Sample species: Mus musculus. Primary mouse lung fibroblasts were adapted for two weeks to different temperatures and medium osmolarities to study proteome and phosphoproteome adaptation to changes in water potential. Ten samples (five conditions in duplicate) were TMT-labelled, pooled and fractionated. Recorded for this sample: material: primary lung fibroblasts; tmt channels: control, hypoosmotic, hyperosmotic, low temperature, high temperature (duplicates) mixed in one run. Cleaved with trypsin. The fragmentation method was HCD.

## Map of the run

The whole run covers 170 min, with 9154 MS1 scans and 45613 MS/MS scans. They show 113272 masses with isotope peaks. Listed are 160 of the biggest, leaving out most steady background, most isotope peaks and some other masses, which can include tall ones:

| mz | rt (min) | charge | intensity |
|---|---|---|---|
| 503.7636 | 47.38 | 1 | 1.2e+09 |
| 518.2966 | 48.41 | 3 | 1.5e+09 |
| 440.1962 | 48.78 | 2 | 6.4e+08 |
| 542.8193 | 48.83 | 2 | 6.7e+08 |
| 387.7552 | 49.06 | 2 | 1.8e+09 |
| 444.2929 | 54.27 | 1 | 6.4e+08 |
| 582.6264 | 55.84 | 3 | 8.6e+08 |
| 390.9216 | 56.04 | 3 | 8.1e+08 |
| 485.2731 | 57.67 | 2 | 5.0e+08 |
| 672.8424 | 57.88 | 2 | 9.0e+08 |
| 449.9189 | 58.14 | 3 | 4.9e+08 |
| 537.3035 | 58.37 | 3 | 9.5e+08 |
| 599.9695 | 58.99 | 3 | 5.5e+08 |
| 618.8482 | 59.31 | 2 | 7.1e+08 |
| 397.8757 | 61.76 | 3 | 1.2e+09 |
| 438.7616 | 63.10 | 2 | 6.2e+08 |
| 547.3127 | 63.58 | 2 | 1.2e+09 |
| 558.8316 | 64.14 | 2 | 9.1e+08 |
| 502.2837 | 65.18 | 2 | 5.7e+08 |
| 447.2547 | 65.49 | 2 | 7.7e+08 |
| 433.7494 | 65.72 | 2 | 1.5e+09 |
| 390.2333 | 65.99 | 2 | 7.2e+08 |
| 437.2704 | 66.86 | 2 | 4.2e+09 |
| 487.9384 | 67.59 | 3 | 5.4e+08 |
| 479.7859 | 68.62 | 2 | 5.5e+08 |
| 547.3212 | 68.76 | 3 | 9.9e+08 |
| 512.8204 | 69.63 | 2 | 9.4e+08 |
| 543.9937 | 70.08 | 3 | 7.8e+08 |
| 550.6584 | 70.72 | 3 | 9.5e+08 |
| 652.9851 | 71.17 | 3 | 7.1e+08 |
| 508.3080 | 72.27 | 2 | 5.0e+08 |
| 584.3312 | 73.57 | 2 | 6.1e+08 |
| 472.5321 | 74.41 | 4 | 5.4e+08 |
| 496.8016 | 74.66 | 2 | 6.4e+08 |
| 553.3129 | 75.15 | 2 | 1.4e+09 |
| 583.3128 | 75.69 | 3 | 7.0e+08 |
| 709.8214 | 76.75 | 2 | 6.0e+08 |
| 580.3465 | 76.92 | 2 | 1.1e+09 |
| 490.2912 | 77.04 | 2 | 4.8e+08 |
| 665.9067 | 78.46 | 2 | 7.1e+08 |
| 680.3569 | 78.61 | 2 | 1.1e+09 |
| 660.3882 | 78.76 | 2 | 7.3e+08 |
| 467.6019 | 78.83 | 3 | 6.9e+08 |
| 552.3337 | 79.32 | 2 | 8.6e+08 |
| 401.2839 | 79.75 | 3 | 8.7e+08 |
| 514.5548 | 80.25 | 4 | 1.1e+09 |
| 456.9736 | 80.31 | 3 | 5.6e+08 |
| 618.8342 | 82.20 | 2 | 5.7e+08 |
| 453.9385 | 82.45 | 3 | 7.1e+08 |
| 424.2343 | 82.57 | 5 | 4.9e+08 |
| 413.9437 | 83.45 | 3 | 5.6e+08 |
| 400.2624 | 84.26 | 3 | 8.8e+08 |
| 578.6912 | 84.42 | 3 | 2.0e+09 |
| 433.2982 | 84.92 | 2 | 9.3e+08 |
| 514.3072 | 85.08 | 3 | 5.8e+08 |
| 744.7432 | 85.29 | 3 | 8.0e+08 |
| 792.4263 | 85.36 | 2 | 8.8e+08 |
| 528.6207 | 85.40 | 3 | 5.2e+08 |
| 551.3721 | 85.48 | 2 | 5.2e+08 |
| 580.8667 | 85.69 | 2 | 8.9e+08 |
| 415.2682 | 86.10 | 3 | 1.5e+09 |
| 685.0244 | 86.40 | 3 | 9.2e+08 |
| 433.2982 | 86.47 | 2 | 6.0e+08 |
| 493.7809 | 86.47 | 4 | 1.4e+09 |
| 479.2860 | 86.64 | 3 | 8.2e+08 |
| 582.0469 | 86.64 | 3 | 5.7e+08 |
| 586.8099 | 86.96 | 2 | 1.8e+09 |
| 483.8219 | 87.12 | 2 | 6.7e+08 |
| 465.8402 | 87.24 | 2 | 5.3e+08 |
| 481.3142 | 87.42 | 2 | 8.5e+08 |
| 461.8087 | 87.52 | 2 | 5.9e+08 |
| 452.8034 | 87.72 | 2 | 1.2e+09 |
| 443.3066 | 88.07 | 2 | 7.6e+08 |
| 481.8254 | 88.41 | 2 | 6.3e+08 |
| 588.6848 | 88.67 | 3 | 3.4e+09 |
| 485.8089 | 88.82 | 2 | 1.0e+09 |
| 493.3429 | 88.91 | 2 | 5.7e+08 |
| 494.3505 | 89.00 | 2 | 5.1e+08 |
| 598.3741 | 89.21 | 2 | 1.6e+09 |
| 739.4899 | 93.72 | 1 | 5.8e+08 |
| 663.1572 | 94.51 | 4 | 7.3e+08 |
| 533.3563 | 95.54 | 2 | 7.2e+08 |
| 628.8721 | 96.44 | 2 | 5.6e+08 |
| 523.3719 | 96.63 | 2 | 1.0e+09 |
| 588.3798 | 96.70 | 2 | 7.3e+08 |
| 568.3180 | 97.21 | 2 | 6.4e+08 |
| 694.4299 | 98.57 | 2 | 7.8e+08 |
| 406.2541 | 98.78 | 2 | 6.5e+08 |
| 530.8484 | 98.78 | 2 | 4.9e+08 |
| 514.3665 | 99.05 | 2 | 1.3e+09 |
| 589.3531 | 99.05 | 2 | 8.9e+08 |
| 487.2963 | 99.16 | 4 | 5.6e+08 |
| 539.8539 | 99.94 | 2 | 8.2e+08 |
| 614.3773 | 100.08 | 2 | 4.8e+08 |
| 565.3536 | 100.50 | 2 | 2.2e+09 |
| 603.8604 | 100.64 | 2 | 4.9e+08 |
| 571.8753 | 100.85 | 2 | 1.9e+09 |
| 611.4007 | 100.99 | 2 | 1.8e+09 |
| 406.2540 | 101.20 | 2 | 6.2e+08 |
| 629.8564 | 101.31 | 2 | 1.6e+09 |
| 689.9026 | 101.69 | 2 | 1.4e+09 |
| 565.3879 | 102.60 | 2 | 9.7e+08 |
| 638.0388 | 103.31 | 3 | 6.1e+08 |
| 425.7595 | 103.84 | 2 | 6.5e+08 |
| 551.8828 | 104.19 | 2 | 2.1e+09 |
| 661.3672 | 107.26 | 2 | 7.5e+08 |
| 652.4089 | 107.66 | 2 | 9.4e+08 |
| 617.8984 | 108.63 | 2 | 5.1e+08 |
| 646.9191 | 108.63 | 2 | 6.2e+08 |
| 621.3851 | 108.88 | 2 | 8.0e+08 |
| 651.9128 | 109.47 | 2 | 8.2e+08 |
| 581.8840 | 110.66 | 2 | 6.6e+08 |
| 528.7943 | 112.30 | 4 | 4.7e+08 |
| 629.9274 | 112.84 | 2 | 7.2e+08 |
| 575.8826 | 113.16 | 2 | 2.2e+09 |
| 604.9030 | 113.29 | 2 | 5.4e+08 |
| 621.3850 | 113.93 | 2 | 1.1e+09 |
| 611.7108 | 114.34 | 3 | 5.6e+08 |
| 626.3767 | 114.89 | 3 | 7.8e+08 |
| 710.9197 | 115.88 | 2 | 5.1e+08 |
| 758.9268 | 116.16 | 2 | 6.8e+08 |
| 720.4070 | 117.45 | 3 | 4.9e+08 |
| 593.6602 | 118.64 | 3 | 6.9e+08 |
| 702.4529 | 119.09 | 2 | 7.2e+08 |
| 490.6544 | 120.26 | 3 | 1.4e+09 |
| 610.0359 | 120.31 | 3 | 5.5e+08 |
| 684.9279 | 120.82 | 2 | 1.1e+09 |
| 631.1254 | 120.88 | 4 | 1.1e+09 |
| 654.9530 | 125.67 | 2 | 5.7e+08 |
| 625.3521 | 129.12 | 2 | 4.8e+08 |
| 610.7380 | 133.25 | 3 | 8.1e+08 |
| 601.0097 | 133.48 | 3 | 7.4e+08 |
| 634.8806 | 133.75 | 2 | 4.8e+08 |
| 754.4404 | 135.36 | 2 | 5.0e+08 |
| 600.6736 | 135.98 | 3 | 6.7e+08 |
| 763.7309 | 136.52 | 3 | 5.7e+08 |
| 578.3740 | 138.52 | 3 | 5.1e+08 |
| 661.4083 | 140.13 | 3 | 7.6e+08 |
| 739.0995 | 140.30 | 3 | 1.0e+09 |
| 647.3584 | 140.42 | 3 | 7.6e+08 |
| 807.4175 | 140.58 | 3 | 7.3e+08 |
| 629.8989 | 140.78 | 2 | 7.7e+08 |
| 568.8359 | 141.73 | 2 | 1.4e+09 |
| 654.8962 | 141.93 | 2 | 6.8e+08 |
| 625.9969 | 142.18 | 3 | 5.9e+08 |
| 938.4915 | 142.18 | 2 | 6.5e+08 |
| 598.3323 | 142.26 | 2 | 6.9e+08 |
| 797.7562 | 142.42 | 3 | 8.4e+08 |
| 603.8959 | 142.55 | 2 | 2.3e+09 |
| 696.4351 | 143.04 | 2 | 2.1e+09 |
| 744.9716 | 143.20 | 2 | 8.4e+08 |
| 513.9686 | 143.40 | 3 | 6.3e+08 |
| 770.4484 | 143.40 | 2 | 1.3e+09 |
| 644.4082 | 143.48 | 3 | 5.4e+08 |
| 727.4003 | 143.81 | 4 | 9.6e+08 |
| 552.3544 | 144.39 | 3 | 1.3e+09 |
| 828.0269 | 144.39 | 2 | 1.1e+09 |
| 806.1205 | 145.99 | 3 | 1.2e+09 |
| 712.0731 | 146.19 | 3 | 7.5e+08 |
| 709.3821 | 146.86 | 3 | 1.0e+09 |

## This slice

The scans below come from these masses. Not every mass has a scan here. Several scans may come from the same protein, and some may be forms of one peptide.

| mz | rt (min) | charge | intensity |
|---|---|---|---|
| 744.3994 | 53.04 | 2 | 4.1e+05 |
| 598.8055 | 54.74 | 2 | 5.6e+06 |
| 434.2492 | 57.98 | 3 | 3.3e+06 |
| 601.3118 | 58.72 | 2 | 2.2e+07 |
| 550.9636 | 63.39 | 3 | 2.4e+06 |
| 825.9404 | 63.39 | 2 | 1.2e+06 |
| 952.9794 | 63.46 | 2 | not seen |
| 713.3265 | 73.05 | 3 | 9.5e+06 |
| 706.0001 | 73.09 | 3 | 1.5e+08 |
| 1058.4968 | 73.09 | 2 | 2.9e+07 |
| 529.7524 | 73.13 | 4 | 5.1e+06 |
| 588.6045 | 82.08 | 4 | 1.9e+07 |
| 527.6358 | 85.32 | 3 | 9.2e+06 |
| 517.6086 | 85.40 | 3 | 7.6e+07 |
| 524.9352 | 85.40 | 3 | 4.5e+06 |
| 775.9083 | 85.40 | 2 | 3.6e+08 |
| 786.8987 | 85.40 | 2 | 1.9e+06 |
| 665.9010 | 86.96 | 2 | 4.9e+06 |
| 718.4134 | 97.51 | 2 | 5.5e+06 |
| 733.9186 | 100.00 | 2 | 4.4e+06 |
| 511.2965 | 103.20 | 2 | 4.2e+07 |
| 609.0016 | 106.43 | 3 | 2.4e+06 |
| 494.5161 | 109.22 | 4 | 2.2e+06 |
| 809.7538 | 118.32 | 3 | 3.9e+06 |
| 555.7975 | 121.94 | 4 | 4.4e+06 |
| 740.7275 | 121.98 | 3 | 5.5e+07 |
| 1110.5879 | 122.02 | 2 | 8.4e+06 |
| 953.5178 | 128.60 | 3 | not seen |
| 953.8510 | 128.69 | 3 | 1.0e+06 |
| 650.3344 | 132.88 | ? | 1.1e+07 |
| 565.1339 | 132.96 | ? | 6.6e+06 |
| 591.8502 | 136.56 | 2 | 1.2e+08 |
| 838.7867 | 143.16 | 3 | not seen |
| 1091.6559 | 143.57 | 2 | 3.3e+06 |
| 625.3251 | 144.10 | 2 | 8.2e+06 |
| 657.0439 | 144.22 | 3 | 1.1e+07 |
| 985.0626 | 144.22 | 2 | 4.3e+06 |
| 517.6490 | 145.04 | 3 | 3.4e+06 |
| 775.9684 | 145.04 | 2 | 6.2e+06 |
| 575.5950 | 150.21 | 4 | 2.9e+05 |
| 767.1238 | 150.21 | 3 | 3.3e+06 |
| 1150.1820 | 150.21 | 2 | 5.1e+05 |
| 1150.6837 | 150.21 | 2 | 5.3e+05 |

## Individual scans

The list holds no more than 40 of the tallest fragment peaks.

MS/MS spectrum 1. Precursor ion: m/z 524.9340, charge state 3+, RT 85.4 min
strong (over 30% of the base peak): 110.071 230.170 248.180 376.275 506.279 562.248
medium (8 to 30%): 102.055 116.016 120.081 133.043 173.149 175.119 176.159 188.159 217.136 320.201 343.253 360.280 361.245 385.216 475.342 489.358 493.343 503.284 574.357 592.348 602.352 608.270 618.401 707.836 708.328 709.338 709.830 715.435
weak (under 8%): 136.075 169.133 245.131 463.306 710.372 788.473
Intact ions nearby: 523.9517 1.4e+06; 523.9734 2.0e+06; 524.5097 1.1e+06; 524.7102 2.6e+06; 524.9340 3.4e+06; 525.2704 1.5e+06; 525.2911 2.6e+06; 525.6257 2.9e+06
Ion assignments:
230.170 → intact tag
376.275 → y1
562.248 → b3
506.279 → y6(2+)
385.216 → y4(2+)
489.358 → y2
102.055 → immonium E
133.043 → immonium C(cam)
618.401 → y3
Suggested sequence: (+229.16)-C(+57.02)GDLEEELK(+229.16) with a sodium ion in place of a proton (+21.982 Da) (unlocalised) (high)

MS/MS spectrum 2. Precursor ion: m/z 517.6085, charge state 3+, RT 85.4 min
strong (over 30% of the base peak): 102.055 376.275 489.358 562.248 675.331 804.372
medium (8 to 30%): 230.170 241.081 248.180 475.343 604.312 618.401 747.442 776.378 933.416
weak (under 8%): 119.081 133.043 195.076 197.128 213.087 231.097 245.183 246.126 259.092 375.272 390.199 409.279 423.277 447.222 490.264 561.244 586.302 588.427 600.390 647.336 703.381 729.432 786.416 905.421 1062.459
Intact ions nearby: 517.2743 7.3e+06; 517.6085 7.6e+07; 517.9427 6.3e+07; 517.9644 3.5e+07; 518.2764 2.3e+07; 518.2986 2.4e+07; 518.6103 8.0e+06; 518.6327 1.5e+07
Compared with scan 1, this peptide measures about 21.98 Da lighter. Recurring here: scan 1's b3, y1, y2 and y3.
Ion assignments:
562.248 → b3
376.275 → y1
102.055 → immonium E
489.358 → y2
675.331 → b4
804.372 → b5
230.170 → intact tag
241.081 → int EE-H2O
618.401 → y3
933.416 → b6
776.378 → a5
747.442 → y4
259.092 → int EE
600.390 → y3-H2O
390.199 → b1
447.222 → b2
647.336 → a4
133.043 → immonium C(cam)
231.097 → int EE-CO
1062.459 → b7
905.421 → a6
729.432 → y4-H2O
245.183 → y2(2+)
Suggested sequence: (+229.16)-C(+57.02)GDLEEELK(+229.16) (very high)

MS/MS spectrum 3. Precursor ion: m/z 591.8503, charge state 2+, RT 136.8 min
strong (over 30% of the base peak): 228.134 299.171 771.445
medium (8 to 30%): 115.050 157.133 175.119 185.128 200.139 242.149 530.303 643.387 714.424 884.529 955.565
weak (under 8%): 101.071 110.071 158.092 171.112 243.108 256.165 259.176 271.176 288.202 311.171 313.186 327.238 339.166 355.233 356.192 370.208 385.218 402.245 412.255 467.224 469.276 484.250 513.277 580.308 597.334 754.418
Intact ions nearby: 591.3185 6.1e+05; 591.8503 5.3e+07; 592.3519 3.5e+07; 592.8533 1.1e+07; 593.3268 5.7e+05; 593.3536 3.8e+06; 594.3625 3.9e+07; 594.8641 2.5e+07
Ion assignments: no ion series assigned
Suggested sequence: unassigned

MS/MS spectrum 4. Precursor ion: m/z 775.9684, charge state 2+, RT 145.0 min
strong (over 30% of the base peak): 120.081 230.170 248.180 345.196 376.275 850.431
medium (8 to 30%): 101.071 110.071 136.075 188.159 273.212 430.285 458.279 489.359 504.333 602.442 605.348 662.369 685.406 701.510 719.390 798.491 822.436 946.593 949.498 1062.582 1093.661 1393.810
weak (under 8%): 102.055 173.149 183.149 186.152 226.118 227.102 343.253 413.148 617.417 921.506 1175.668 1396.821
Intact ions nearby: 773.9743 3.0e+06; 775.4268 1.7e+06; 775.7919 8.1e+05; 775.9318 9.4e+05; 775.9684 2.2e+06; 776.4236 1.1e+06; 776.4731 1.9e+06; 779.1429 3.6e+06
Ion assignments:
230.170 → intact tag
376.275 → y1
345.196 → b1
120.081 → immonium F
850.431 → b6
949.498 → b7
458.279 → b2
489.359 → y2
719.390 → b5
430.285 → a2
602.442 → y3
1062.582 → b8
605.348 → b3
946.593 → y7
1093.661 → y8
822.436 → a6
662.369 → b4
701.510 → y4
1175.668 → b9
921.506 → a7
Suggested sequence: (+229.16)-DIFGGMVLLK(+229.16) (very high)

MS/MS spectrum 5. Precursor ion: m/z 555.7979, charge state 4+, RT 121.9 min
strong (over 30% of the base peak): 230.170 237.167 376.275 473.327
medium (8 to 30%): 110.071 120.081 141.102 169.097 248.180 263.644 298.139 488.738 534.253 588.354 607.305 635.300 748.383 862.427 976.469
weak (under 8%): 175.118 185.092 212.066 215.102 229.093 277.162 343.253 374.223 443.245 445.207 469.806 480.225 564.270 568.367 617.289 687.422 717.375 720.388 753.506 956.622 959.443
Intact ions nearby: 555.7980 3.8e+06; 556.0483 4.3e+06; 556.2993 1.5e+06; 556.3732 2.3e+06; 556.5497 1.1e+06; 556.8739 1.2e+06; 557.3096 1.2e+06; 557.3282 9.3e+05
Ion assignments:
473.327 → y2
376.275 → y1
237.167 → y2(2+)
230.170 → intact tag
120.081 → immonium F
298.139 → int PAE
635.300 → b4
976.469 → b7
169.097 → int PA
748.383 → b5
534.253 → b3
862.427 → b6
588.354 → y3
607.305 → a4
141.102 → int PA-CO
617.289 → b4-H2O
959.443 → b7-NH3
445.207 → int PAEF
229.093 → int NN
374.223 → b2
215.102 → int VD
687.422 → y4
720.388 → a5
Suggested sequence: (+229.16)-SGC(+57.02)TINNPAEFIVDPK(+229.16) (very high)

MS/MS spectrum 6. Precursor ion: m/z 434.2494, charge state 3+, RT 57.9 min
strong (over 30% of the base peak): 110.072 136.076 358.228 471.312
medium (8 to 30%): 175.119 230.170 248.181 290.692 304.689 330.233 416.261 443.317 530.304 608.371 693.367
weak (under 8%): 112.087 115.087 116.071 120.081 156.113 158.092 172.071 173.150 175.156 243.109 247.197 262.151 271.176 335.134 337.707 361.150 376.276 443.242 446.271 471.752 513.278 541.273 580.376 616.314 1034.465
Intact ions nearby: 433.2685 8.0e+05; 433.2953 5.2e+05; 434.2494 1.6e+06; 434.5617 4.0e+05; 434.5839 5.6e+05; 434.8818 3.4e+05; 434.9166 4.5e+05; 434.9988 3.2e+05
Ion assignments:
110.072 → immonium H
358.228 → b1
471.312 → b2
136.076 → immonium Y
175.119 → y1
530.304 → y5
693.367 → y6
230.170 → intact tag
416.261 → y4
443.317 → a2
330.233 → a1
608.371 → b3
304.689 → b3(2+)
158.092 → y1-NH3
513.278 → y5-NH3
271.176 → y2-NH3
243.109 → int NGA
580.376 → a3
335.134 → int YNG
112.087 → immonium R-NH3
471.752 → b6(2+)
172.071 → int NG
443.242 → b5(2+)
Suggested sequence: (+229.16)-QLHYNGALR (very high)

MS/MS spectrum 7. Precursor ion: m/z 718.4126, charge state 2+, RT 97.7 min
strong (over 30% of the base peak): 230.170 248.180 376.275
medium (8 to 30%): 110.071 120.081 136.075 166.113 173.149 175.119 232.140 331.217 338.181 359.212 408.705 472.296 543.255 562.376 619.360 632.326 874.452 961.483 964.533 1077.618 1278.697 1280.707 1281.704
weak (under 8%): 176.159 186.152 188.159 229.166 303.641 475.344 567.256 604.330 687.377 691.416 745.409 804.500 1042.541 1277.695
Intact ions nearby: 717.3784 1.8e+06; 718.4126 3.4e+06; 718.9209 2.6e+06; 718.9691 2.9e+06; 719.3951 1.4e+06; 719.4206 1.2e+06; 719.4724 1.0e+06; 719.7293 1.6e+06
Ion assignments:
230.170 → intact tag
376.275 → y1
359.212 → b1
874.452 → b5
472.296 → b2
562.376 → y3
632.326 → b3
331.217 → a1
961.483 → b6
964.533 → y6
1077.618 → y7
691.416 → y4
745.409 → b4
804.500 → y5
604.330 → a3
475.344 → y2
1042.541 → b7-H2O
Suggested sequence: (+229.16)-ELC(+57.02)LESVK(+229.16) (very high)

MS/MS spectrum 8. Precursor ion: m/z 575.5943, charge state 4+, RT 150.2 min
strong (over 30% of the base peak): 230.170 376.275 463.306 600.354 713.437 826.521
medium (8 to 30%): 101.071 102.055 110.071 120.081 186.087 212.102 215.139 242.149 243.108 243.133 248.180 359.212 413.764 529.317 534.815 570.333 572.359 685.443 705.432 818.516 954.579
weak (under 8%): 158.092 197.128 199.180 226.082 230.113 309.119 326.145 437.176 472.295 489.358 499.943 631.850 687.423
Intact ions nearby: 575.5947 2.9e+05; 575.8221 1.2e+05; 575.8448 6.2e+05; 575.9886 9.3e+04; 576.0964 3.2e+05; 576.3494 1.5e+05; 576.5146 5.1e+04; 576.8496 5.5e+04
Ion assignments:
463.306 → y2
713.437 → b5
600.354 → b4
376.275 → y1
230.170 → intact tag
826.521 → b6
705.432 → y4
529.317 → b3
818.516 → y5
572.359 → a4
102.055 → immonium E
242.149 → int LQ
101.071 → immonium Q
243.108 → int QN
212.102 → int AGT-H2O
954.579 → b7
215.139 → int LE-CO
359.212 → b1
186.087 → int NA
243.133 → int LE
685.443 → a5
472.295 → b2
687.423 → y4-H2O
230.113 → int AGT
158.092 → int NA-CO
Suggested sequence: (+229.16)-EIGAILQNAGTAILELSK(+229.16) (very high)

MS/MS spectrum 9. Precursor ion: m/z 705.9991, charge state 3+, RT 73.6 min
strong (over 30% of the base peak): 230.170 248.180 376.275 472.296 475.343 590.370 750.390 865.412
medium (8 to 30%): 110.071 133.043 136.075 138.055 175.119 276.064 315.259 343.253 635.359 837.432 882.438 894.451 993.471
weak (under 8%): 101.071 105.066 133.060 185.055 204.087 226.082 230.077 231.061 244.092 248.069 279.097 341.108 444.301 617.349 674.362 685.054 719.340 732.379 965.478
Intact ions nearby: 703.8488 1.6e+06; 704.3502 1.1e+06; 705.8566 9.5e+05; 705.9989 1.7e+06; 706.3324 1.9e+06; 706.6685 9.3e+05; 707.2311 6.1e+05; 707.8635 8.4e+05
Ion assignments:
376.275 → y1
230.170 → intact tag
475.343 → y2
750.390 → b4
472.296 → b2
865.412 → b5
590.370 → y3
343.253 → b1
635.359 → b3
133.043 → immonium C(cam)
136.075 → immonium Y
315.259 → a1
993.471 → b6
276.064 → int C(+57.02)D
894.451 → y6
837.432 → y5
230.077 → int ND
444.301 → a2
231.061 → int DD
101.071 → immonium Q
244.092 → int DQ
248.069 → int SC(+57.02)
965.478 → a6
279.097 → int YD
732.379 → b4-H2O
617.349 → b3-H2O
Suggested sequence: (+229.16)-IEYDDQNDGSC(+57.02)DVK(+229.16) (very high)

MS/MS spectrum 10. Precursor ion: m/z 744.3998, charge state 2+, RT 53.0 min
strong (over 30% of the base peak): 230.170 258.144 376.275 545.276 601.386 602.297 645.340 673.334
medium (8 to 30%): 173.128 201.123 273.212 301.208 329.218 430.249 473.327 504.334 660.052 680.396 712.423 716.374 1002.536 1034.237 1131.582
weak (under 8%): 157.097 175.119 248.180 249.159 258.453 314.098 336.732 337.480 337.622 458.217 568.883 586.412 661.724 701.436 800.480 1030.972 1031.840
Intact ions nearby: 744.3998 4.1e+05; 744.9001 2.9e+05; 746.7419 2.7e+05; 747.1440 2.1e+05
Ion assignments:
601.386 → y3
230.170 → intact tag
376.275 → y1
258.144 → b3
201.123 → b2
173.128 → a2
1002.536 → y7
504.334 → y2
712.423 → y4-NH3
1131.582 → y8
800.480 → y5
Suggested sequence: SLGVESDAQPQK(+229.16) (very high)

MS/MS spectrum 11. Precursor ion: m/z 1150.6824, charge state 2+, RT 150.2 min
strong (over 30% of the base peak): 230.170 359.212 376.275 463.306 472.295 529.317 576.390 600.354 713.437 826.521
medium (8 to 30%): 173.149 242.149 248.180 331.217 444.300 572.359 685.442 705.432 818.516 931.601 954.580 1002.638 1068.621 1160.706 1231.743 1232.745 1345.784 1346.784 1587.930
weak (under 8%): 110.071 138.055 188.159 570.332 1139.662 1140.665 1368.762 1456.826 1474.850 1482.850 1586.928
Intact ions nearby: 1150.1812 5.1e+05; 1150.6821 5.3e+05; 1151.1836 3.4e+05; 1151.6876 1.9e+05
Ion assignments:
600.354 → b4
230.170 → intact tag
359.212 → b1
713.437 → b5
463.306 → y2
376.275 → y1
529.317 → b3
576.390 → y3
826.521 → b6
472.295 → b2
818.516 → y5
572.359 → a4
331.217 → a1
954.580 → b7
705.432 → y4
1160.706 → y9
685.442 → a5
444.300 → a2
242.149 → int LQ
1068.621 → b8
1587.930 → y13+i
931.601 → y6
1346.784 → y11+i
1345.784 → y11
1002.638 → y7
1232.745 → y10+i
1231.743 → y10
1140.665 → b9+i
1139.662 → b9
1586.928 → y13
1368.762 → b12
1456.826 → y12-NH3
Suggested sequence: (+229.16)-EIGAILQNAGTAILELSK(+229.16) picked at isotope +1 (very high)

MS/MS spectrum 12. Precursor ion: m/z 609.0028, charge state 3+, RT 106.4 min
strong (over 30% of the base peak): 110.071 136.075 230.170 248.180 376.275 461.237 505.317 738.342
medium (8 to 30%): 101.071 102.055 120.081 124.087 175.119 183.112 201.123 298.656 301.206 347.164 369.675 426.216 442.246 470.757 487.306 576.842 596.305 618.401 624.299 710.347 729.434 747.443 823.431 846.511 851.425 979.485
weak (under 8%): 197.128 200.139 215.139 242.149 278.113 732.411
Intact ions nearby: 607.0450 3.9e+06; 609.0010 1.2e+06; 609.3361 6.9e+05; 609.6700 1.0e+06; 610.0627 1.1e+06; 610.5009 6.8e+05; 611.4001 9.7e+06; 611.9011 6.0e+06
Ion assignments:
738.342 → b4
230.170 → intact tag
376.275 → y1
505.317 → y2
136.075 → immonium Y
461.237 → b2
618.401 → y3
747.443 → y4
624.299 → b3
851.425 → b5
101.071 → immonium Q
846.511 → y5
979.485 → b6
710.347 → a4
823.431 → a5
487.306 → y2-H2O
102.055 → immonium E
301.206 → b1
596.305 → a3
729.434 → y4-H2O
242.149 → int IQ
278.113 → int YN
Suggested sequence: (+229.16)-AC(+57.02)YNIQVEIEK(+229.16) (very high)

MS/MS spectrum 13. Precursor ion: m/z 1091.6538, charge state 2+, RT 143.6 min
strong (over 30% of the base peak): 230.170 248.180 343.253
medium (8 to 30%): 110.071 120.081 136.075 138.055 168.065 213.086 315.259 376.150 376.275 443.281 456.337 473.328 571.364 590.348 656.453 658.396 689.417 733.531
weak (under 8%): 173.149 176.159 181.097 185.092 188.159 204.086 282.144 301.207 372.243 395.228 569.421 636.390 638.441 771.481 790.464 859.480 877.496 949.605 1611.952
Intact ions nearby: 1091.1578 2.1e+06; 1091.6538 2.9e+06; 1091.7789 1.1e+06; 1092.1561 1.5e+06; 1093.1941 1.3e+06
Ion assignments:
230.170 → intact tag
343.253 → b1
571.364 → b3
733.531 → y2
376.275 → y1
315.259 → a1
456.337 → b2
658.396 → b4
120.081 → immonium F
771.481 → b5
949.605 → y4
Suggested sequence: (+229.16)-IIDSLFNTVTDK(+229.16)K(+229.16) picked at isotope +1 (moderate) / (+229.16)-IIDSLFN(+0.98)TVTDK(+229.16)K(+229.16) (very low)

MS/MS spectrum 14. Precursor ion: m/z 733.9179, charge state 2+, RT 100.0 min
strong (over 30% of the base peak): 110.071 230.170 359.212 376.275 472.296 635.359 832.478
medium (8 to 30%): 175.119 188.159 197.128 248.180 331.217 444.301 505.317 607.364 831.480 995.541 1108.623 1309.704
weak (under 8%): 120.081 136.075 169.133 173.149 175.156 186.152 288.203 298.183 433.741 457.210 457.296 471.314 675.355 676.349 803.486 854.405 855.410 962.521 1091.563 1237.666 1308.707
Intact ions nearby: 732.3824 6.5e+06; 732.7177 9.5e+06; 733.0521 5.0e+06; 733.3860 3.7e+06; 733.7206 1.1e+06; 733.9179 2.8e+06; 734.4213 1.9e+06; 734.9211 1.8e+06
Ion assignments:
230.170 → intact tag
359.212 → b1
832.478 → y5
472.296 → b2
635.359 → b3
376.275 → y1
444.301 → a2
331.217 → a1
995.541 → y6
607.364 → a3
505.317 → y2
831.480 → b5
1108.623 → y7
197.128 → int PV
169.133 → int PV-CO
136.075 → immonium Y
1091.563 → b7
803.486 → a5
962.521 → b6
457.210 → int PVME
Suggested sequence: (+229.16)-EIYPVMEK(+229.16) (very high)

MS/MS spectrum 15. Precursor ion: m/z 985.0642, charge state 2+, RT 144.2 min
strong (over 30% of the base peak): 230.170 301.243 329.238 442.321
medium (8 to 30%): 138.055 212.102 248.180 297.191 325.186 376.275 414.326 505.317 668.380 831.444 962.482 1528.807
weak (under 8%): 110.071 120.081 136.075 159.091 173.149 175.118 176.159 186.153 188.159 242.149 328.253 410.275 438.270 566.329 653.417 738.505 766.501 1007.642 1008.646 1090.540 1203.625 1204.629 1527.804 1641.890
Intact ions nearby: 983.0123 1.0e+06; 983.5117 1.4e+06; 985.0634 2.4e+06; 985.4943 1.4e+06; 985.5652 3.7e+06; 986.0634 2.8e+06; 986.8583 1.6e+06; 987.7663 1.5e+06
Ion assignments:
230.170 → intact tag
329.238 → b1
442.321 → b2
301.243 → a1
376.275 → y1
325.186 → int LPGG
668.380 → y3
505.317 → y2
831.444 → y4
212.102 → int PGG
414.326 → a2
962.482 → y5
136.075 → immonium Y
438.270 → int PGGIL
766.501 → b6
653.417 → b5
1527.804 → y11
1204.629 → y7+i
566.329 → int PGGILQ
242.149 → int LQ
1090.540 → y6
1203.625 → y7
1008.646 → b8+i
1007.642 → b8
738.505 → a6
Suggested sequence: (+229.16)-VLPGGILQMYYEK(+229.16) (very high)

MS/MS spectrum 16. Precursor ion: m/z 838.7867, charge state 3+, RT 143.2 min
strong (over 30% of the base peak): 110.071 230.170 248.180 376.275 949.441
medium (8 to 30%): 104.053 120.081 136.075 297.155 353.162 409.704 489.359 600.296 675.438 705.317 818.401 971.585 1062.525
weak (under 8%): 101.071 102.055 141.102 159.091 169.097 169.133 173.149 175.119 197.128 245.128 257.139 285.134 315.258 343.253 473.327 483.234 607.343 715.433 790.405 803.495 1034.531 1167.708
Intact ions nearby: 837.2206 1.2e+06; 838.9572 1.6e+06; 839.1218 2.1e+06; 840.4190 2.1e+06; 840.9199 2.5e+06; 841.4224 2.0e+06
Ion assignments:
110.071 → immonium H
230.170 → intact tag
949.441 → b6
376.275 → y1
1062.525 → b7
818.401 → b5
971.585 → y6
705.317 → b4
120.081 → immonium F
489.359 → y2
297.155 → int PAQ
675.438 → y3
104.053 → immonium M
600.296 → b8(2+)
169.133 → int PV-CO
790.405 → a5
1167.708 → y8
483.234 → int PAQW
285.134 → int HF
257.139 → int HF-CO
101.071 → immonium Q
159.091 → immonium W
1034.531 → a7
197.128 → int PV
803.495 → y4
245.128 → int FP
169.097 → int PA
141.102 → int PA-CO
Suggested sequence: (+229.16)-SC(+57.02)NNIMIHFPVPAQWIK(+229.16) picked at isotope +1 (very high)

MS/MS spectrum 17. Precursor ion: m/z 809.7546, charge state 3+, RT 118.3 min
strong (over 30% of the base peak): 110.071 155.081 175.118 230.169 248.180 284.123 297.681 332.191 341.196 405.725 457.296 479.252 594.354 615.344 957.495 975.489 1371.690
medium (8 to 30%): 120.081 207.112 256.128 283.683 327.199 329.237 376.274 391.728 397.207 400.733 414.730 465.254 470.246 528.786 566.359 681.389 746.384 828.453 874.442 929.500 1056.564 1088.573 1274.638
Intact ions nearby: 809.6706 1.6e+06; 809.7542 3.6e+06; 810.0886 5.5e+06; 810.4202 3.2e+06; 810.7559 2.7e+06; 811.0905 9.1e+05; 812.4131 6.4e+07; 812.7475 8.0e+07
Ion assignments:
341.196 → b4(2+)
479.252 → b6(2+)
332.191 → b4-H2O(2+)
284.123 → int PGE
957.495 → b6
110.071 → immonium H
457.296 → b2
1371.690 → y12
615.344 → y5
297.681 → b3(2+)
175.118 → y1
155.081 → int PG
975.489 → y8
405.725 → b5-H2O(2+)
230.169 → intact tag
594.354 → b3
120.081 → immonium F
746.384 → y6
414.730 → b5(2+)
1056.564 → b7
681.389 → b4
874.442 → y7
397.207 → int PGEL
329.237 → b1
1088.573 → y9
470.246 → b6-H2O(2+)
1274.638 → y11
528.786 → b7(2+)
828.453 → b5
929.500 → a6
566.359 → a3
Suggested sequence: (+229.16)-VQHSFEVPGELTQMPTIER (very high)

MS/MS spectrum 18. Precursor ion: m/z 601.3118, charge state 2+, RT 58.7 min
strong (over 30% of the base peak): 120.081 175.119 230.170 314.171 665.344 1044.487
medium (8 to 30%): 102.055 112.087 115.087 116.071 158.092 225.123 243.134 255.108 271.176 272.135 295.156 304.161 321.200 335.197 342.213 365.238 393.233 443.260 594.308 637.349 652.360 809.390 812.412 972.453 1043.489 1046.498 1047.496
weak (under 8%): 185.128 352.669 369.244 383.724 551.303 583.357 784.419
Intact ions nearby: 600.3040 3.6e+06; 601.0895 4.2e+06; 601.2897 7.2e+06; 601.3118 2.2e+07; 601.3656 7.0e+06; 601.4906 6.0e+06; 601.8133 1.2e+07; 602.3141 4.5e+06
Ion assignments:
175.119 → y1
230.170 → intact tag
120.081 → immonium F
665.344 → b4
594.308 → b3
158.092 → y1-NH3
112.087 → immonium R-NH3
812.412 → b5
809.390 → y7
393.233 → b1
637.349 → a4
272.135 → y2-NH3
365.238 → a1
784.419 → a5
Suggested sequence: (+229.16)-YSNAFTNR (very high)

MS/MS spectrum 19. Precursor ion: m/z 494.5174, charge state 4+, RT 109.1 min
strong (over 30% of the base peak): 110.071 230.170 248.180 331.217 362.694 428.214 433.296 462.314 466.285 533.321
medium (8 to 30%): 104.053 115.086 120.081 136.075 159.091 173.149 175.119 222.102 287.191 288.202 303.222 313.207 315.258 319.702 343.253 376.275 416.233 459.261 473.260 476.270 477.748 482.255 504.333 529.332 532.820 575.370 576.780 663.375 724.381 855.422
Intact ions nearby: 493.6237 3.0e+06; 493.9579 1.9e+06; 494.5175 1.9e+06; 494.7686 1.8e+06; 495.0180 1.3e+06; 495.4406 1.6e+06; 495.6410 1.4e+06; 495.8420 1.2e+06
Ion assignments:
110.071 → immonium H
230.170 → intact tag
362.694 → b4(2+)
428.214 → b5(2+)
433.296 → y2
376.275 → y1
504.333 → y3
104.053 → immonium M
575.370 → y4
482.255 → b2
724.381 → b4
576.780 → b8-H2O(2+)
477.748 → b6(2+)
855.422 → b5
Suggested sequence: (+229.16)-DHIEMVESMVAAGK(+229.16) (high)

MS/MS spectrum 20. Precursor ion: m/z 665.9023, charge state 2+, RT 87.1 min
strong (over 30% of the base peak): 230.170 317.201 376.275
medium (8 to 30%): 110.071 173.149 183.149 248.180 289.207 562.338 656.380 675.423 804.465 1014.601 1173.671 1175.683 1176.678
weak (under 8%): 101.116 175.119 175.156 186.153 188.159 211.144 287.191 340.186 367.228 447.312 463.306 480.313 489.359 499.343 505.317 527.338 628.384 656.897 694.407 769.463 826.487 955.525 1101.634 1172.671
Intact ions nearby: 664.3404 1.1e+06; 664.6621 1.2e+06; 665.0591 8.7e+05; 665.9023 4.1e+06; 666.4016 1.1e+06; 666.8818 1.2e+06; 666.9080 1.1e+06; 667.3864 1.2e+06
Ion assignments:
230.170 → intact tag
317.201 → b1
376.275 → y1
1014.601 → y7
562.338 → y3
289.207 → a1
656.380 → b4
675.423 → y4
804.465 → y5
183.149 → int PL-CO
769.463 → b5
340.186 → int PLE
527.338 → b3
211.144 → int PL
505.317 → y2
499.343 → a3
656.897 → precursor-H2O(2+)
955.525 → b7
826.487 → b6
628.384 → a4
Suggested sequence: (+229.16)-SPLELGEK(+229.16) (very high)

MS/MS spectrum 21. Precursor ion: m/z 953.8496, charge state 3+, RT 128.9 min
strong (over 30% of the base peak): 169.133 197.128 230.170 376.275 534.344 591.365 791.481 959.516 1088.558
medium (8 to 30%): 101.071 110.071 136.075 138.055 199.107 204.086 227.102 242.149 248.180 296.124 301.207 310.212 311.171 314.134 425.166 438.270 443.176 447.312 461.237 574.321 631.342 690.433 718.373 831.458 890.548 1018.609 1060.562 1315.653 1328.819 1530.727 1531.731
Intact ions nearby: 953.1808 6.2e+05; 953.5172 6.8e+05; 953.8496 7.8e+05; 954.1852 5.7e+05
Ion assignments:
591.365 → y4
1088.558 → b8
197.128 → int PV
791.481 → y6
230.170 → intact tag
376.275 → y1
169.133 → int PV-CO
959.516 → b7
534.344 → y3
718.373 → b5
447.312 → y2
227.102 → int EP
831.458 → b6
242.149 → int LQ
690.433 → y5
296.124 → int PES-H2O
438.270 → int PVIQ
890.548 → y7
1531.731 → b12+i
314.134 → int PES
1530.727 → b12
310.212 → int PVI
199.107 → int EP-CO
443.176 → int EPES
631.342 → b4
461.237 → b2
574.321 → b3
1018.609 → y8
101.071 → immonium Q
1060.562 → a8
301.207 → b1
Suggested sequence: (+229.16)-AC(+57.02)LGSLQEPESEPVIQVTVGSAK(+229.16) picked at isotope +2 (very high)

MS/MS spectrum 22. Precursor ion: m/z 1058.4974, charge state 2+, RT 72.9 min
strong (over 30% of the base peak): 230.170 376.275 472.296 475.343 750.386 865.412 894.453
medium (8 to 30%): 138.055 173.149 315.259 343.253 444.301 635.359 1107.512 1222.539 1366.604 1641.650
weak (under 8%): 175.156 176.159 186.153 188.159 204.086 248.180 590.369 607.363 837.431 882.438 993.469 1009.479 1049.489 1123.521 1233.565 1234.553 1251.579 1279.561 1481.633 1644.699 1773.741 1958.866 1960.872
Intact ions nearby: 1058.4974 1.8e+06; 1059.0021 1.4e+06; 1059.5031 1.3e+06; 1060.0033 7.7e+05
Same neutral mass as scan 9, in a different charge state. Recurring here: scan 9's b4, b5, b6, y1, y2, y3, y5 and y6.
Ion assignments:
230.170 → intact tag
475.343 → y2
376.275 → y1
894.453 → y6
865.412 → b5
472.296 → b2
750.386 → b4
343.253 → b1
315.259 → a1
1222.539 → b8
1641.650 → b12
444.301 → a2
635.359 → b3
1366.604 → b10
1107.512 → b7
590.369 → y3
1009.479 → y7
993.469 → b6
1251.579 → y9
1123.521 → y8
1234.553 → y9-NH3
607.363 → a3
837.431 → y5
1049.489 → precursor-H2O(2+)
1644.699 → y12
1773.741 → y13
1481.633 → y11
1233.565 → y9-H2O
1279.561 → b9
Suggested sequence: (+229.16)-IEYDDQNDGSC(+57.02)DVK(+229.16) (very high)

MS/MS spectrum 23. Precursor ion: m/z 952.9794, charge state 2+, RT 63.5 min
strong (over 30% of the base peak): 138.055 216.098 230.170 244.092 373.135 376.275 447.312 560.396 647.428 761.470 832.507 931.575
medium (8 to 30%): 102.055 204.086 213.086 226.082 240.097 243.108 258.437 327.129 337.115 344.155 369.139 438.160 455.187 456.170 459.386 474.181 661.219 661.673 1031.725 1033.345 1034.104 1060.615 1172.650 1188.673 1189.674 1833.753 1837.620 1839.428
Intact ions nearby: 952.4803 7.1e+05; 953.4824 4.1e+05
Ion assignments: no ion series assigned
Suggested sequence: no peptide assigned

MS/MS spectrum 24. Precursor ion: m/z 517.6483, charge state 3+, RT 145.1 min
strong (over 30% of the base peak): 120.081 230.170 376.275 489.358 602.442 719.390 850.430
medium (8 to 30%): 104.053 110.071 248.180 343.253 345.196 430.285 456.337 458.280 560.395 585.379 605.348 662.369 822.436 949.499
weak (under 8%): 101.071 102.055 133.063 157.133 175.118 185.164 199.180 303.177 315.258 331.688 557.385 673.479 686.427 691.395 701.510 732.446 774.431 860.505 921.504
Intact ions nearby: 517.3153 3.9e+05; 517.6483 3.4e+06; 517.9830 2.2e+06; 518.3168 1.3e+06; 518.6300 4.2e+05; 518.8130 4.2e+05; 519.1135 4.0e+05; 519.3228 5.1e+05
The same neutral mass as scan 4, at another charge and at about the same time. Shared peaks include that scan's b4, b5, b6, b7, y1, y2, y3 and y4.
Ion assignments:
376.275 → y1
719.390 → b5
489.358 → y2
850.430 → b6
120.081 → immonium F
602.442 → y3
230.170 → intact tag
104.053 → immonium M
822.436 → a6
345.196 → b1
458.280 → b2
662.369 → b4
949.499 → b7
605.348 → b3
430.285 → a2
691.395 → a5
701.510 → y4
921.504 → a7
Suggested sequence: (+229.16)-DIFGGMVLLK(+229.16) (very high)

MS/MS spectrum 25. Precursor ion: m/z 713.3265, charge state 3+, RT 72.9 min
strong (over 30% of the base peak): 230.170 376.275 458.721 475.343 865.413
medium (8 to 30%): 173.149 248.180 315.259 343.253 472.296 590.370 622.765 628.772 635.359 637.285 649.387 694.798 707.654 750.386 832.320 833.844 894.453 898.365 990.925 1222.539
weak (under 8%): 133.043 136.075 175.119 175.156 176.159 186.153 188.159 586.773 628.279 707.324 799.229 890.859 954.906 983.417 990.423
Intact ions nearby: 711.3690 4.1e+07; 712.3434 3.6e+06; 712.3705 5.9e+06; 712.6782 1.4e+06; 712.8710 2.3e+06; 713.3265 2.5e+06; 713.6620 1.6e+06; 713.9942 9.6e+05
Compared with scan 22, the neutral mass is about 21.98 Da heavier. Shared peaks include that scan's b2, b3, b4, b5, y1, y2, y3 and y6.
Ion assignments:
230.170 → intact tag
376.275 → y1
475.343 → y2
865.413 → b5
750.386 → b4
472.296 → b2
637.285 → y9(2+)
343.253 → b1
694.798 → y10(2+)
315.259 → a1
894.453 → y6
590.370 → y3
833.844 → y12(2+)
707.654 → precursor-NH3(3+)
898.365 → y13(2+)
635.359 → b3
628.772 → y9-NH3(2+)
136.075 → immonium Y
628.279 → y9-H2O(2+)
133.043 → immonium C(cam)
707.324 → precursor-H2O(3+)
Suggested sequence: (+229.16)-IEYDDQNDGSC(+57.02)DVK(+229.16) and a sodium ion in place of a proton (+21.982 Da), position not fixed by the fragments (high)

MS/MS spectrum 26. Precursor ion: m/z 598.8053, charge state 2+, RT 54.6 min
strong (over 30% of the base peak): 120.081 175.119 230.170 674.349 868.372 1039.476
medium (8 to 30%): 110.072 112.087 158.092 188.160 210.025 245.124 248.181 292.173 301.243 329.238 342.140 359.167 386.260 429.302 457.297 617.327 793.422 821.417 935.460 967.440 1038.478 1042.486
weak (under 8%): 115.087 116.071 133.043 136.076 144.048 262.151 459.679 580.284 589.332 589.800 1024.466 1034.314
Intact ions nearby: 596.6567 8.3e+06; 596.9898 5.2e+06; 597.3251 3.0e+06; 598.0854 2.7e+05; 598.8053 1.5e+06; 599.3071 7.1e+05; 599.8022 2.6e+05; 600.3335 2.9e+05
Ion assignments:
230.170 → intact tag
120.081 → immonium F
868.372 → y8
175.119 → y1
674.349 → b5
301.243 → a1
329.238 → b1
793.422 → a6
821.417 → b6
158.092 → y1-NH3
457.297 → b3
112.087 → immonium R-NH3
617.327 → b4
386.260 → b2
935.460 → b7
359.167 → y3-NH3
245.124 → y2-NH3
429.302 → a3
262.151 → y2
589.332 → a4
580.284 → y5
589.800 → precursor-H2O(2+)
133.043 → immonium C(cam)
Suggested sequence: (+229.16)-VGAC(+57.02)GFNSR (very high)

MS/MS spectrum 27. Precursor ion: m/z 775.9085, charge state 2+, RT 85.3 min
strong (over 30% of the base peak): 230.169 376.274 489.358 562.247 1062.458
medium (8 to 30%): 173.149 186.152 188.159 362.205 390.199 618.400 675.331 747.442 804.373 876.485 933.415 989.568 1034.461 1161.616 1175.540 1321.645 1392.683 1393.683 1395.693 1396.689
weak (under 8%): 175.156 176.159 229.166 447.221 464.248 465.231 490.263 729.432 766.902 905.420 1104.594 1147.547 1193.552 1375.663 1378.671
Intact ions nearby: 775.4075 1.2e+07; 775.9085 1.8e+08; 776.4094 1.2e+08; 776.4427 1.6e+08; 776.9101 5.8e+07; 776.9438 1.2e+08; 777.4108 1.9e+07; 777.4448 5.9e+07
Same neutral mass as scan 2, at another charge and at about the same time. Shared peaks include that scan's b4, b5, b6, b7, y1, y2, y3 and y4.
Ion assignments:
230.169 → intact tag
562.247 → b3
376.274 → y1
1062.458 → b7
489.358 → y2
804.373 → b5
989.568 → y6
390.199 → b1
933.415 → b6
362.205 → a1
618.400 → y3
747.442 → y4
1175.540 → b8
675.331 → b4
1161.616 → y8
876.485 → y5
1034.461 → a7
905.420 → a6
766.902 → precursor-H2O(2+)
447.221 → b2
1147.547 → a8
1104.594 → y7
729.432 → y4-H2O
Suggested sequence: (+229.16)-C(+57.02)GDLEEELK(+229.16) (very high)

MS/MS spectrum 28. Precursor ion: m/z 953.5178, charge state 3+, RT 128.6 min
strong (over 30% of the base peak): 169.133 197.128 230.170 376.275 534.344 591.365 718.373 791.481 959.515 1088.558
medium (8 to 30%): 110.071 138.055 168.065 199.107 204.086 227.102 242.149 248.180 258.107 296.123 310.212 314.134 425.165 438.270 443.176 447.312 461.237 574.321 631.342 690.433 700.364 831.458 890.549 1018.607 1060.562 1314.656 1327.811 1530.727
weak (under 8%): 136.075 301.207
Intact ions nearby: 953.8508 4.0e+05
Ion assignments:
591.365 → y4
1088.558 → b8
791.481 → y6
376.275 → y1
197.128 → int PV
230.170 → intact tag
959.515 → b7
169.133 → int PV-CO
718.373 → b5
534.344 → y3
831.458 → b6
447.312 → y2
227.102 → int EP
690.433 → y5
1530.727 → b12
296.123 → int PES-H2O
890.549 → y7
242.149 → int LQ
438.270 → int PVIQ
1018.607 → y8
443.176 → int EPES
310.212 → int PVI
314.134 → int PES
631.342 → b4
461.237 → b2
574.321 → b3
1060.562 → a8
1327.811 → y11
199.107 → int EP-CO
1314.656 → b10
700.364 → b5-H2O
258.107 → int QE
301.207 → b1
Suggested sequence: (+229.16)-AC(+57.02)LGSLQEPESEPVIQVTVGSAK(+229.16) picked at isotope +1 (very high)

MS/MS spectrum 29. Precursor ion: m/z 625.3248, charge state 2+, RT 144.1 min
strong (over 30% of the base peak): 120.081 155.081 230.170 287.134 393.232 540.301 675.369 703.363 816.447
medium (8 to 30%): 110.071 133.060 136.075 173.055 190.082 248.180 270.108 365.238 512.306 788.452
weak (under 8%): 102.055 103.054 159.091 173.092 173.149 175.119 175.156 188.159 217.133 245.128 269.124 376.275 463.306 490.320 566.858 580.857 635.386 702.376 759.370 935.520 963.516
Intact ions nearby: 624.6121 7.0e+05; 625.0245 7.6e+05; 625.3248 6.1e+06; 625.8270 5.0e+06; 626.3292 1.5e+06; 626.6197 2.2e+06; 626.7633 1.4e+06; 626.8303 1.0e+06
Ion assignments:
703.363 → b3
540.301 → b2
287.134 → y3
120.081 → immonium F
155.081 → int PG
230.170 → intact tag
393.232 → b1
816.447 → b4
675.369 → a3
190.082 → y2
133.060 → y1
512.306 → a2
270.108 → y3-NH3
365.238 → a1
788.452 → a4
136.075 → immonium Y
173.055 → y2-NH3
935.520 → a5
217.133 → int FP-CO
245.128 → int FP
269.124 → y3-H2O
963.516 → b5
Suggested sequence: (+229.16)-YFYLFPGN (very high)

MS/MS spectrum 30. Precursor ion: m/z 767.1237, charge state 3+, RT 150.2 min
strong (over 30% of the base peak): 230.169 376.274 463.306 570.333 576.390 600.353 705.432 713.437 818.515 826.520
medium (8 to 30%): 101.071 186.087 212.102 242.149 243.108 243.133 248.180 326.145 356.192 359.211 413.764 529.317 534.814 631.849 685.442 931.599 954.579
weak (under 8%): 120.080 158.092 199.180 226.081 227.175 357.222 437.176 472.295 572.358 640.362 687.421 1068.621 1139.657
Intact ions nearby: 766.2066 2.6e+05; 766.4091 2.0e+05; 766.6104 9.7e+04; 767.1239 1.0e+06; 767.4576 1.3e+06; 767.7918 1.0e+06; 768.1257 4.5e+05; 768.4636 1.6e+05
The same neutral mass as scan 8, in a different charge state and at about the same time. Shared peaks include scan 8's b4, b5, b6, b7, y1, y2, y4 and y5.
Ion assignments:
713.437 → b5
463.306 → y2
376.274 → y1
600.353 → b4
826.520 → b6
576.390 → y3
230.169 → intact tag
705.432 → y4
818.515 → y5
954.579 → b7
242.149 → int LQ
243.108 → int QN
186.087 → int NA
931.599 → y6
101.071 → immonium Q
359.211 → b1
529.317 → b3
356.192 → int LQN
243.133 → int LE
685.442 → a5
472.295 → b2
1068.621 → b8
158.092 → int NA-CO
572.358 → a4
227.175 → int IL
687.421 → y4-H2O
199.180 → int IL-CO
1139.657 → b9
Suggested sequence: (+229.16)-EIGAILQNAGTAILELSK(+229.16) (very high)

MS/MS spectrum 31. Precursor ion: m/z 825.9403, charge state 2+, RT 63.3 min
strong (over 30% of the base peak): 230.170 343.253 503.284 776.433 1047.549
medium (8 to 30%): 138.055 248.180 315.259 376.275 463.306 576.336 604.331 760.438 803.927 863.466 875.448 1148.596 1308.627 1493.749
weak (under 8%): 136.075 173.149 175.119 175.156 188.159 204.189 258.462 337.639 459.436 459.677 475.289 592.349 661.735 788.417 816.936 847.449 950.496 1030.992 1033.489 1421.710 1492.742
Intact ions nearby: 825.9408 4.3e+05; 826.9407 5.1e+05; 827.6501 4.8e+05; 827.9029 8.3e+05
Ion assignments:
230.170 → intact tag
1047.549 → y8
776.433 → y5
343.253 → b1
503.284 → b2
315.259 → a1
604.331 → b3
463.306 → y2
376.275 → y1
576.336 → a3
863.466 → y6
875.448 → b6
1308.627 → y10
1148.596 → y9
475.289 → a2
788.417 → b5
816.936 → precursor-H2O(2+)
950.496 → y7
847.449 → a6
592.349 → y3
Suggested sequence: (+229.16)-IC(+57.02)TPSSPSESK(+229.16) (very high)

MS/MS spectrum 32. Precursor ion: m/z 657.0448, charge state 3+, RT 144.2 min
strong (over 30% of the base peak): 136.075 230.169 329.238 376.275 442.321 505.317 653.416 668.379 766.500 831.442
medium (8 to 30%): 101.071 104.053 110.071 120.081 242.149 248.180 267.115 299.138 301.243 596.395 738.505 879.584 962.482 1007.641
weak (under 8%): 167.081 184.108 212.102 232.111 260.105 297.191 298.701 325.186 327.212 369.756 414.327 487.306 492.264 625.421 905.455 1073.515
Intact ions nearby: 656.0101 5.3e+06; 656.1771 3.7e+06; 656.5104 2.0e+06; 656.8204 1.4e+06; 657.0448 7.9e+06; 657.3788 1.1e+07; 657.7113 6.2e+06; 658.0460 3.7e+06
Same neutral mass as scan 15, at another charge and at about the same time. Recurring here: that scan's b5, b6, b8, y1, y2, y3, y4 and y5.
Ion assignments:
766.500 → b6
653.416 → b5
442.321 → b2
136.075 → immonium Y
230.169 → intact tag
376.275 → y1
668.379 → y3
505.317 → y2
329.238 → b1
831.442 → y4
738.505 → a6
242.149 → int LQ
101.071 → immonium Q
879.584 → b7
962.482 → y5
104.053 → immonium M
1007.641 → b8
301.243 → a1
596.395 → b4
487.306 → y2-H2O
625.421 → a5
325.186 → int LPGG
212.102 → int PGG
414.327 → a2
260.105 → int QM
1073.515 → y6-NH3
232.111 → int QM-CO
Suggested sequence: (+229.16)-VLPGGILQMYYEK(+229.16) (very high)

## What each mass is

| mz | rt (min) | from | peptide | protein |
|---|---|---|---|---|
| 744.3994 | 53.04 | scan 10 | SLGVESDAQPQK(+229.16) | Ston1 |
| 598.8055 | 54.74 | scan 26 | (+229.16)-VGAC(+57.02)GFNSR | Slc27a4 |
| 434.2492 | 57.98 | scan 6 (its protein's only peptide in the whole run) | (+229.16)-QLHYNGALR | Egln3 (rests on one peptide) |
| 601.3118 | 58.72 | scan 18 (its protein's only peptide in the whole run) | (+229.16)-YSNAFTNR | Magt1 (rests on one peptide) |
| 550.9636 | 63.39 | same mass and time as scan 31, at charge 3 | (+229.16)-IC(+57.02)TPSSPSESK(+229.16) | Casp12 |
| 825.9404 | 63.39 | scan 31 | (+229.16)-IC(+57.02)TPSSPSESK(+229.16) | Casp12 |
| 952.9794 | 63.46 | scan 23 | unknown | - |
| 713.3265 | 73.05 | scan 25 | (+229.16)-IEYDDQNDGSC(+57.02)DVK(+229.16), carrying a sodium ion in place of a proton (+21.982 Da) at an undetermined site | Flnb |
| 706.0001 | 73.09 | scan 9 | (+229.16)-IEYDDQNDGSC(+57.02)DVK(+229.16) | Flnb |
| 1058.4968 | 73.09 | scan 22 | (+229.16)-IEYDDQNDGSC(+57.02)DVK(+229.16) | Flnb |
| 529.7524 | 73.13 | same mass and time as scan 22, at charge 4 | (+229.16)-IEYDDQNDGSC(+57.02)DVK(+229.16) | Flnb |
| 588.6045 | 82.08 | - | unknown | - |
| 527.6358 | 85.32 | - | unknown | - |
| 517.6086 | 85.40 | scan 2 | (+229.16)-C(+57.02)GDLEEELK(+229.16) | Tpm4 (or a close relative) |
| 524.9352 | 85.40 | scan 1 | (+229.16)-C(+57.02)GDLEEELK(+229.16) + a sodium ion in place of a proton (+21.982 Da) (site open) | Tpm4 (or a close relative) |
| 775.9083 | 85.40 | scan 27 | (+229.16)-C(+57.02)GDLEEELK(+229.16) | Tpm4 (or a close relative) |
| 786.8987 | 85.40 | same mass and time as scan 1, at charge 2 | (+229.16)-C(+57.02)GDLEEELK(+229.16) plus a sodium ion in place of a proton (+21.982 Da), site not determined | Tpm4 (or a close relative) |
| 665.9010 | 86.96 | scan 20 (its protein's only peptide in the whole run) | (+229.16)-SPLELGEK(+229.16) | Nab2 (rests on one peptide) |
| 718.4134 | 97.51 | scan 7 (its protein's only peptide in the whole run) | (+229.16)-ELC(+57.02)LESVK(+229.16) | Brms1l (rests on one peptide) |
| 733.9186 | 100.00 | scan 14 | (+229.16)-EIYPVMEK(+229.16) | Casp12 |
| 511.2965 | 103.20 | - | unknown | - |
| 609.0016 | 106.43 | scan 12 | (+229.16)-AC(+57.02)YNIQVEIEK(+229.16) | Ston1 |
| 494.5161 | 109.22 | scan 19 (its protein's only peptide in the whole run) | (+229.16)-DHIEMVESMVAAGK(+229.16) | Hint3 (rests on one peptide) |
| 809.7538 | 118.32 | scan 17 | (+229.16)-VQHSFEVPGELTQMPTIER | Casp12 |
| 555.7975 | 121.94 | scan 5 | (+229.16)-SGC(+57.02)TINNPAEFIVDPK(+229.16) | Flnb |
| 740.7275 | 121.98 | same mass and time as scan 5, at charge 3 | (+229.16)-SGC(+57.02)TINNPAEFIVDPK(+229.16) | Flnb |
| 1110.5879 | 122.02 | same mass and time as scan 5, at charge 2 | (+229.16)-SGC(+57.02)TINNPAEFIVDPK(+229.16) | Flnb |
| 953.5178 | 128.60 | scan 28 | (+229.16)-AC(+57.02)LGSLQEPESEPVIQVTVGSAK(+229.16) picked at isotope +1 | Ston1 |
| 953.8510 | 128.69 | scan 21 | (+229.16)-AC(+57.02)LGSLQEPESEPVIQVTVGSAK(+229.16) picked at isotope +2 | Ston1 |
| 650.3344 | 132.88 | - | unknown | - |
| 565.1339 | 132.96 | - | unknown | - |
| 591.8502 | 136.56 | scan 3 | unknown | - |
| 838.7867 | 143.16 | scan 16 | (+229.16)-SC(+57.02)NNIMIHFPVPAQWIK(+229.16) picked at isotope +1 | Ston1 |
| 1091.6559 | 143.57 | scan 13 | (+229.16)-IIDSLFNTVTDK(+229.16)K(+229.16) picked at isotope +1 (uncertain) | Ugdh |
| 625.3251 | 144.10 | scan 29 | (+229.16)-YFYLFPGN | Casp12 (or a close relative) |
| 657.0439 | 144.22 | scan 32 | (+229.16)-VLPGGILQMYYEK(+229.16) | Ston1 |
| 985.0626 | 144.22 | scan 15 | (+229.16)-VLPGGILQMYYEK(+229.16) | Ston1 |
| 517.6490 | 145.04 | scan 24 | (+229.16)-DIFGGMVLLK(+229.16) | Slc27a4 |
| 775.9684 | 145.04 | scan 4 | (+229.16)-DIFGGMVLLK(+229.16) | Slc27a4 |
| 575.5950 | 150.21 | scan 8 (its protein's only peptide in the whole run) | (+229.16)-EIGAILQNAGTAILELSK(+229.16) | Med11 (rests on one peptide) |
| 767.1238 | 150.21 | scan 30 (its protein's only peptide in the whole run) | (+229.16)-EIGAILQNAGTAILELSK(+229.16) | Med11 (rests on one peptide) |
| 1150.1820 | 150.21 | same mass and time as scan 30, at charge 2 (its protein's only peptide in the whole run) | (+229.16)-EIGAILQNAGTAILELSK(+229.16) | Med11 (rests on one peptide) |
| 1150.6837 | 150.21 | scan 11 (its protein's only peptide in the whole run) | (+229.16)-EIGAILQNAGTAILELSK(+229.16) picked at isotope +1 | Med11 (rests on one peptide) |

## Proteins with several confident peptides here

- Scans 4, 24 and 26: 2 peptides of Long-chain fatty acid transport protein 4 (Slc27a4, Q91VE0). These scans cover residues 52-61 and 400-408 of its 643 residues.
- Scans 5, 9, 22 and 25: 2 peptides of Filamin-B (Flnb, Q80X90). These scans cover residues 594-607 and 658-673 of its 2602 residues.
- Scans 10, 12, 15, 16, 21, 28 and 32: 5 peptides of Stonin-1 (Ston1, Q8CDJ8). These scans cover residues 295-307, 559-575, 596-618, 684-695 and 701-711 of its 730 residues.
- Scans 14, 17, 29 and 31: 4 peptides of Caspase-12 (Casp12, O08736). These scans cover residues 99-109, 164-171, 388-406 and 412-419 of its 419 residues. 1 of the peptides could also come from a close relative.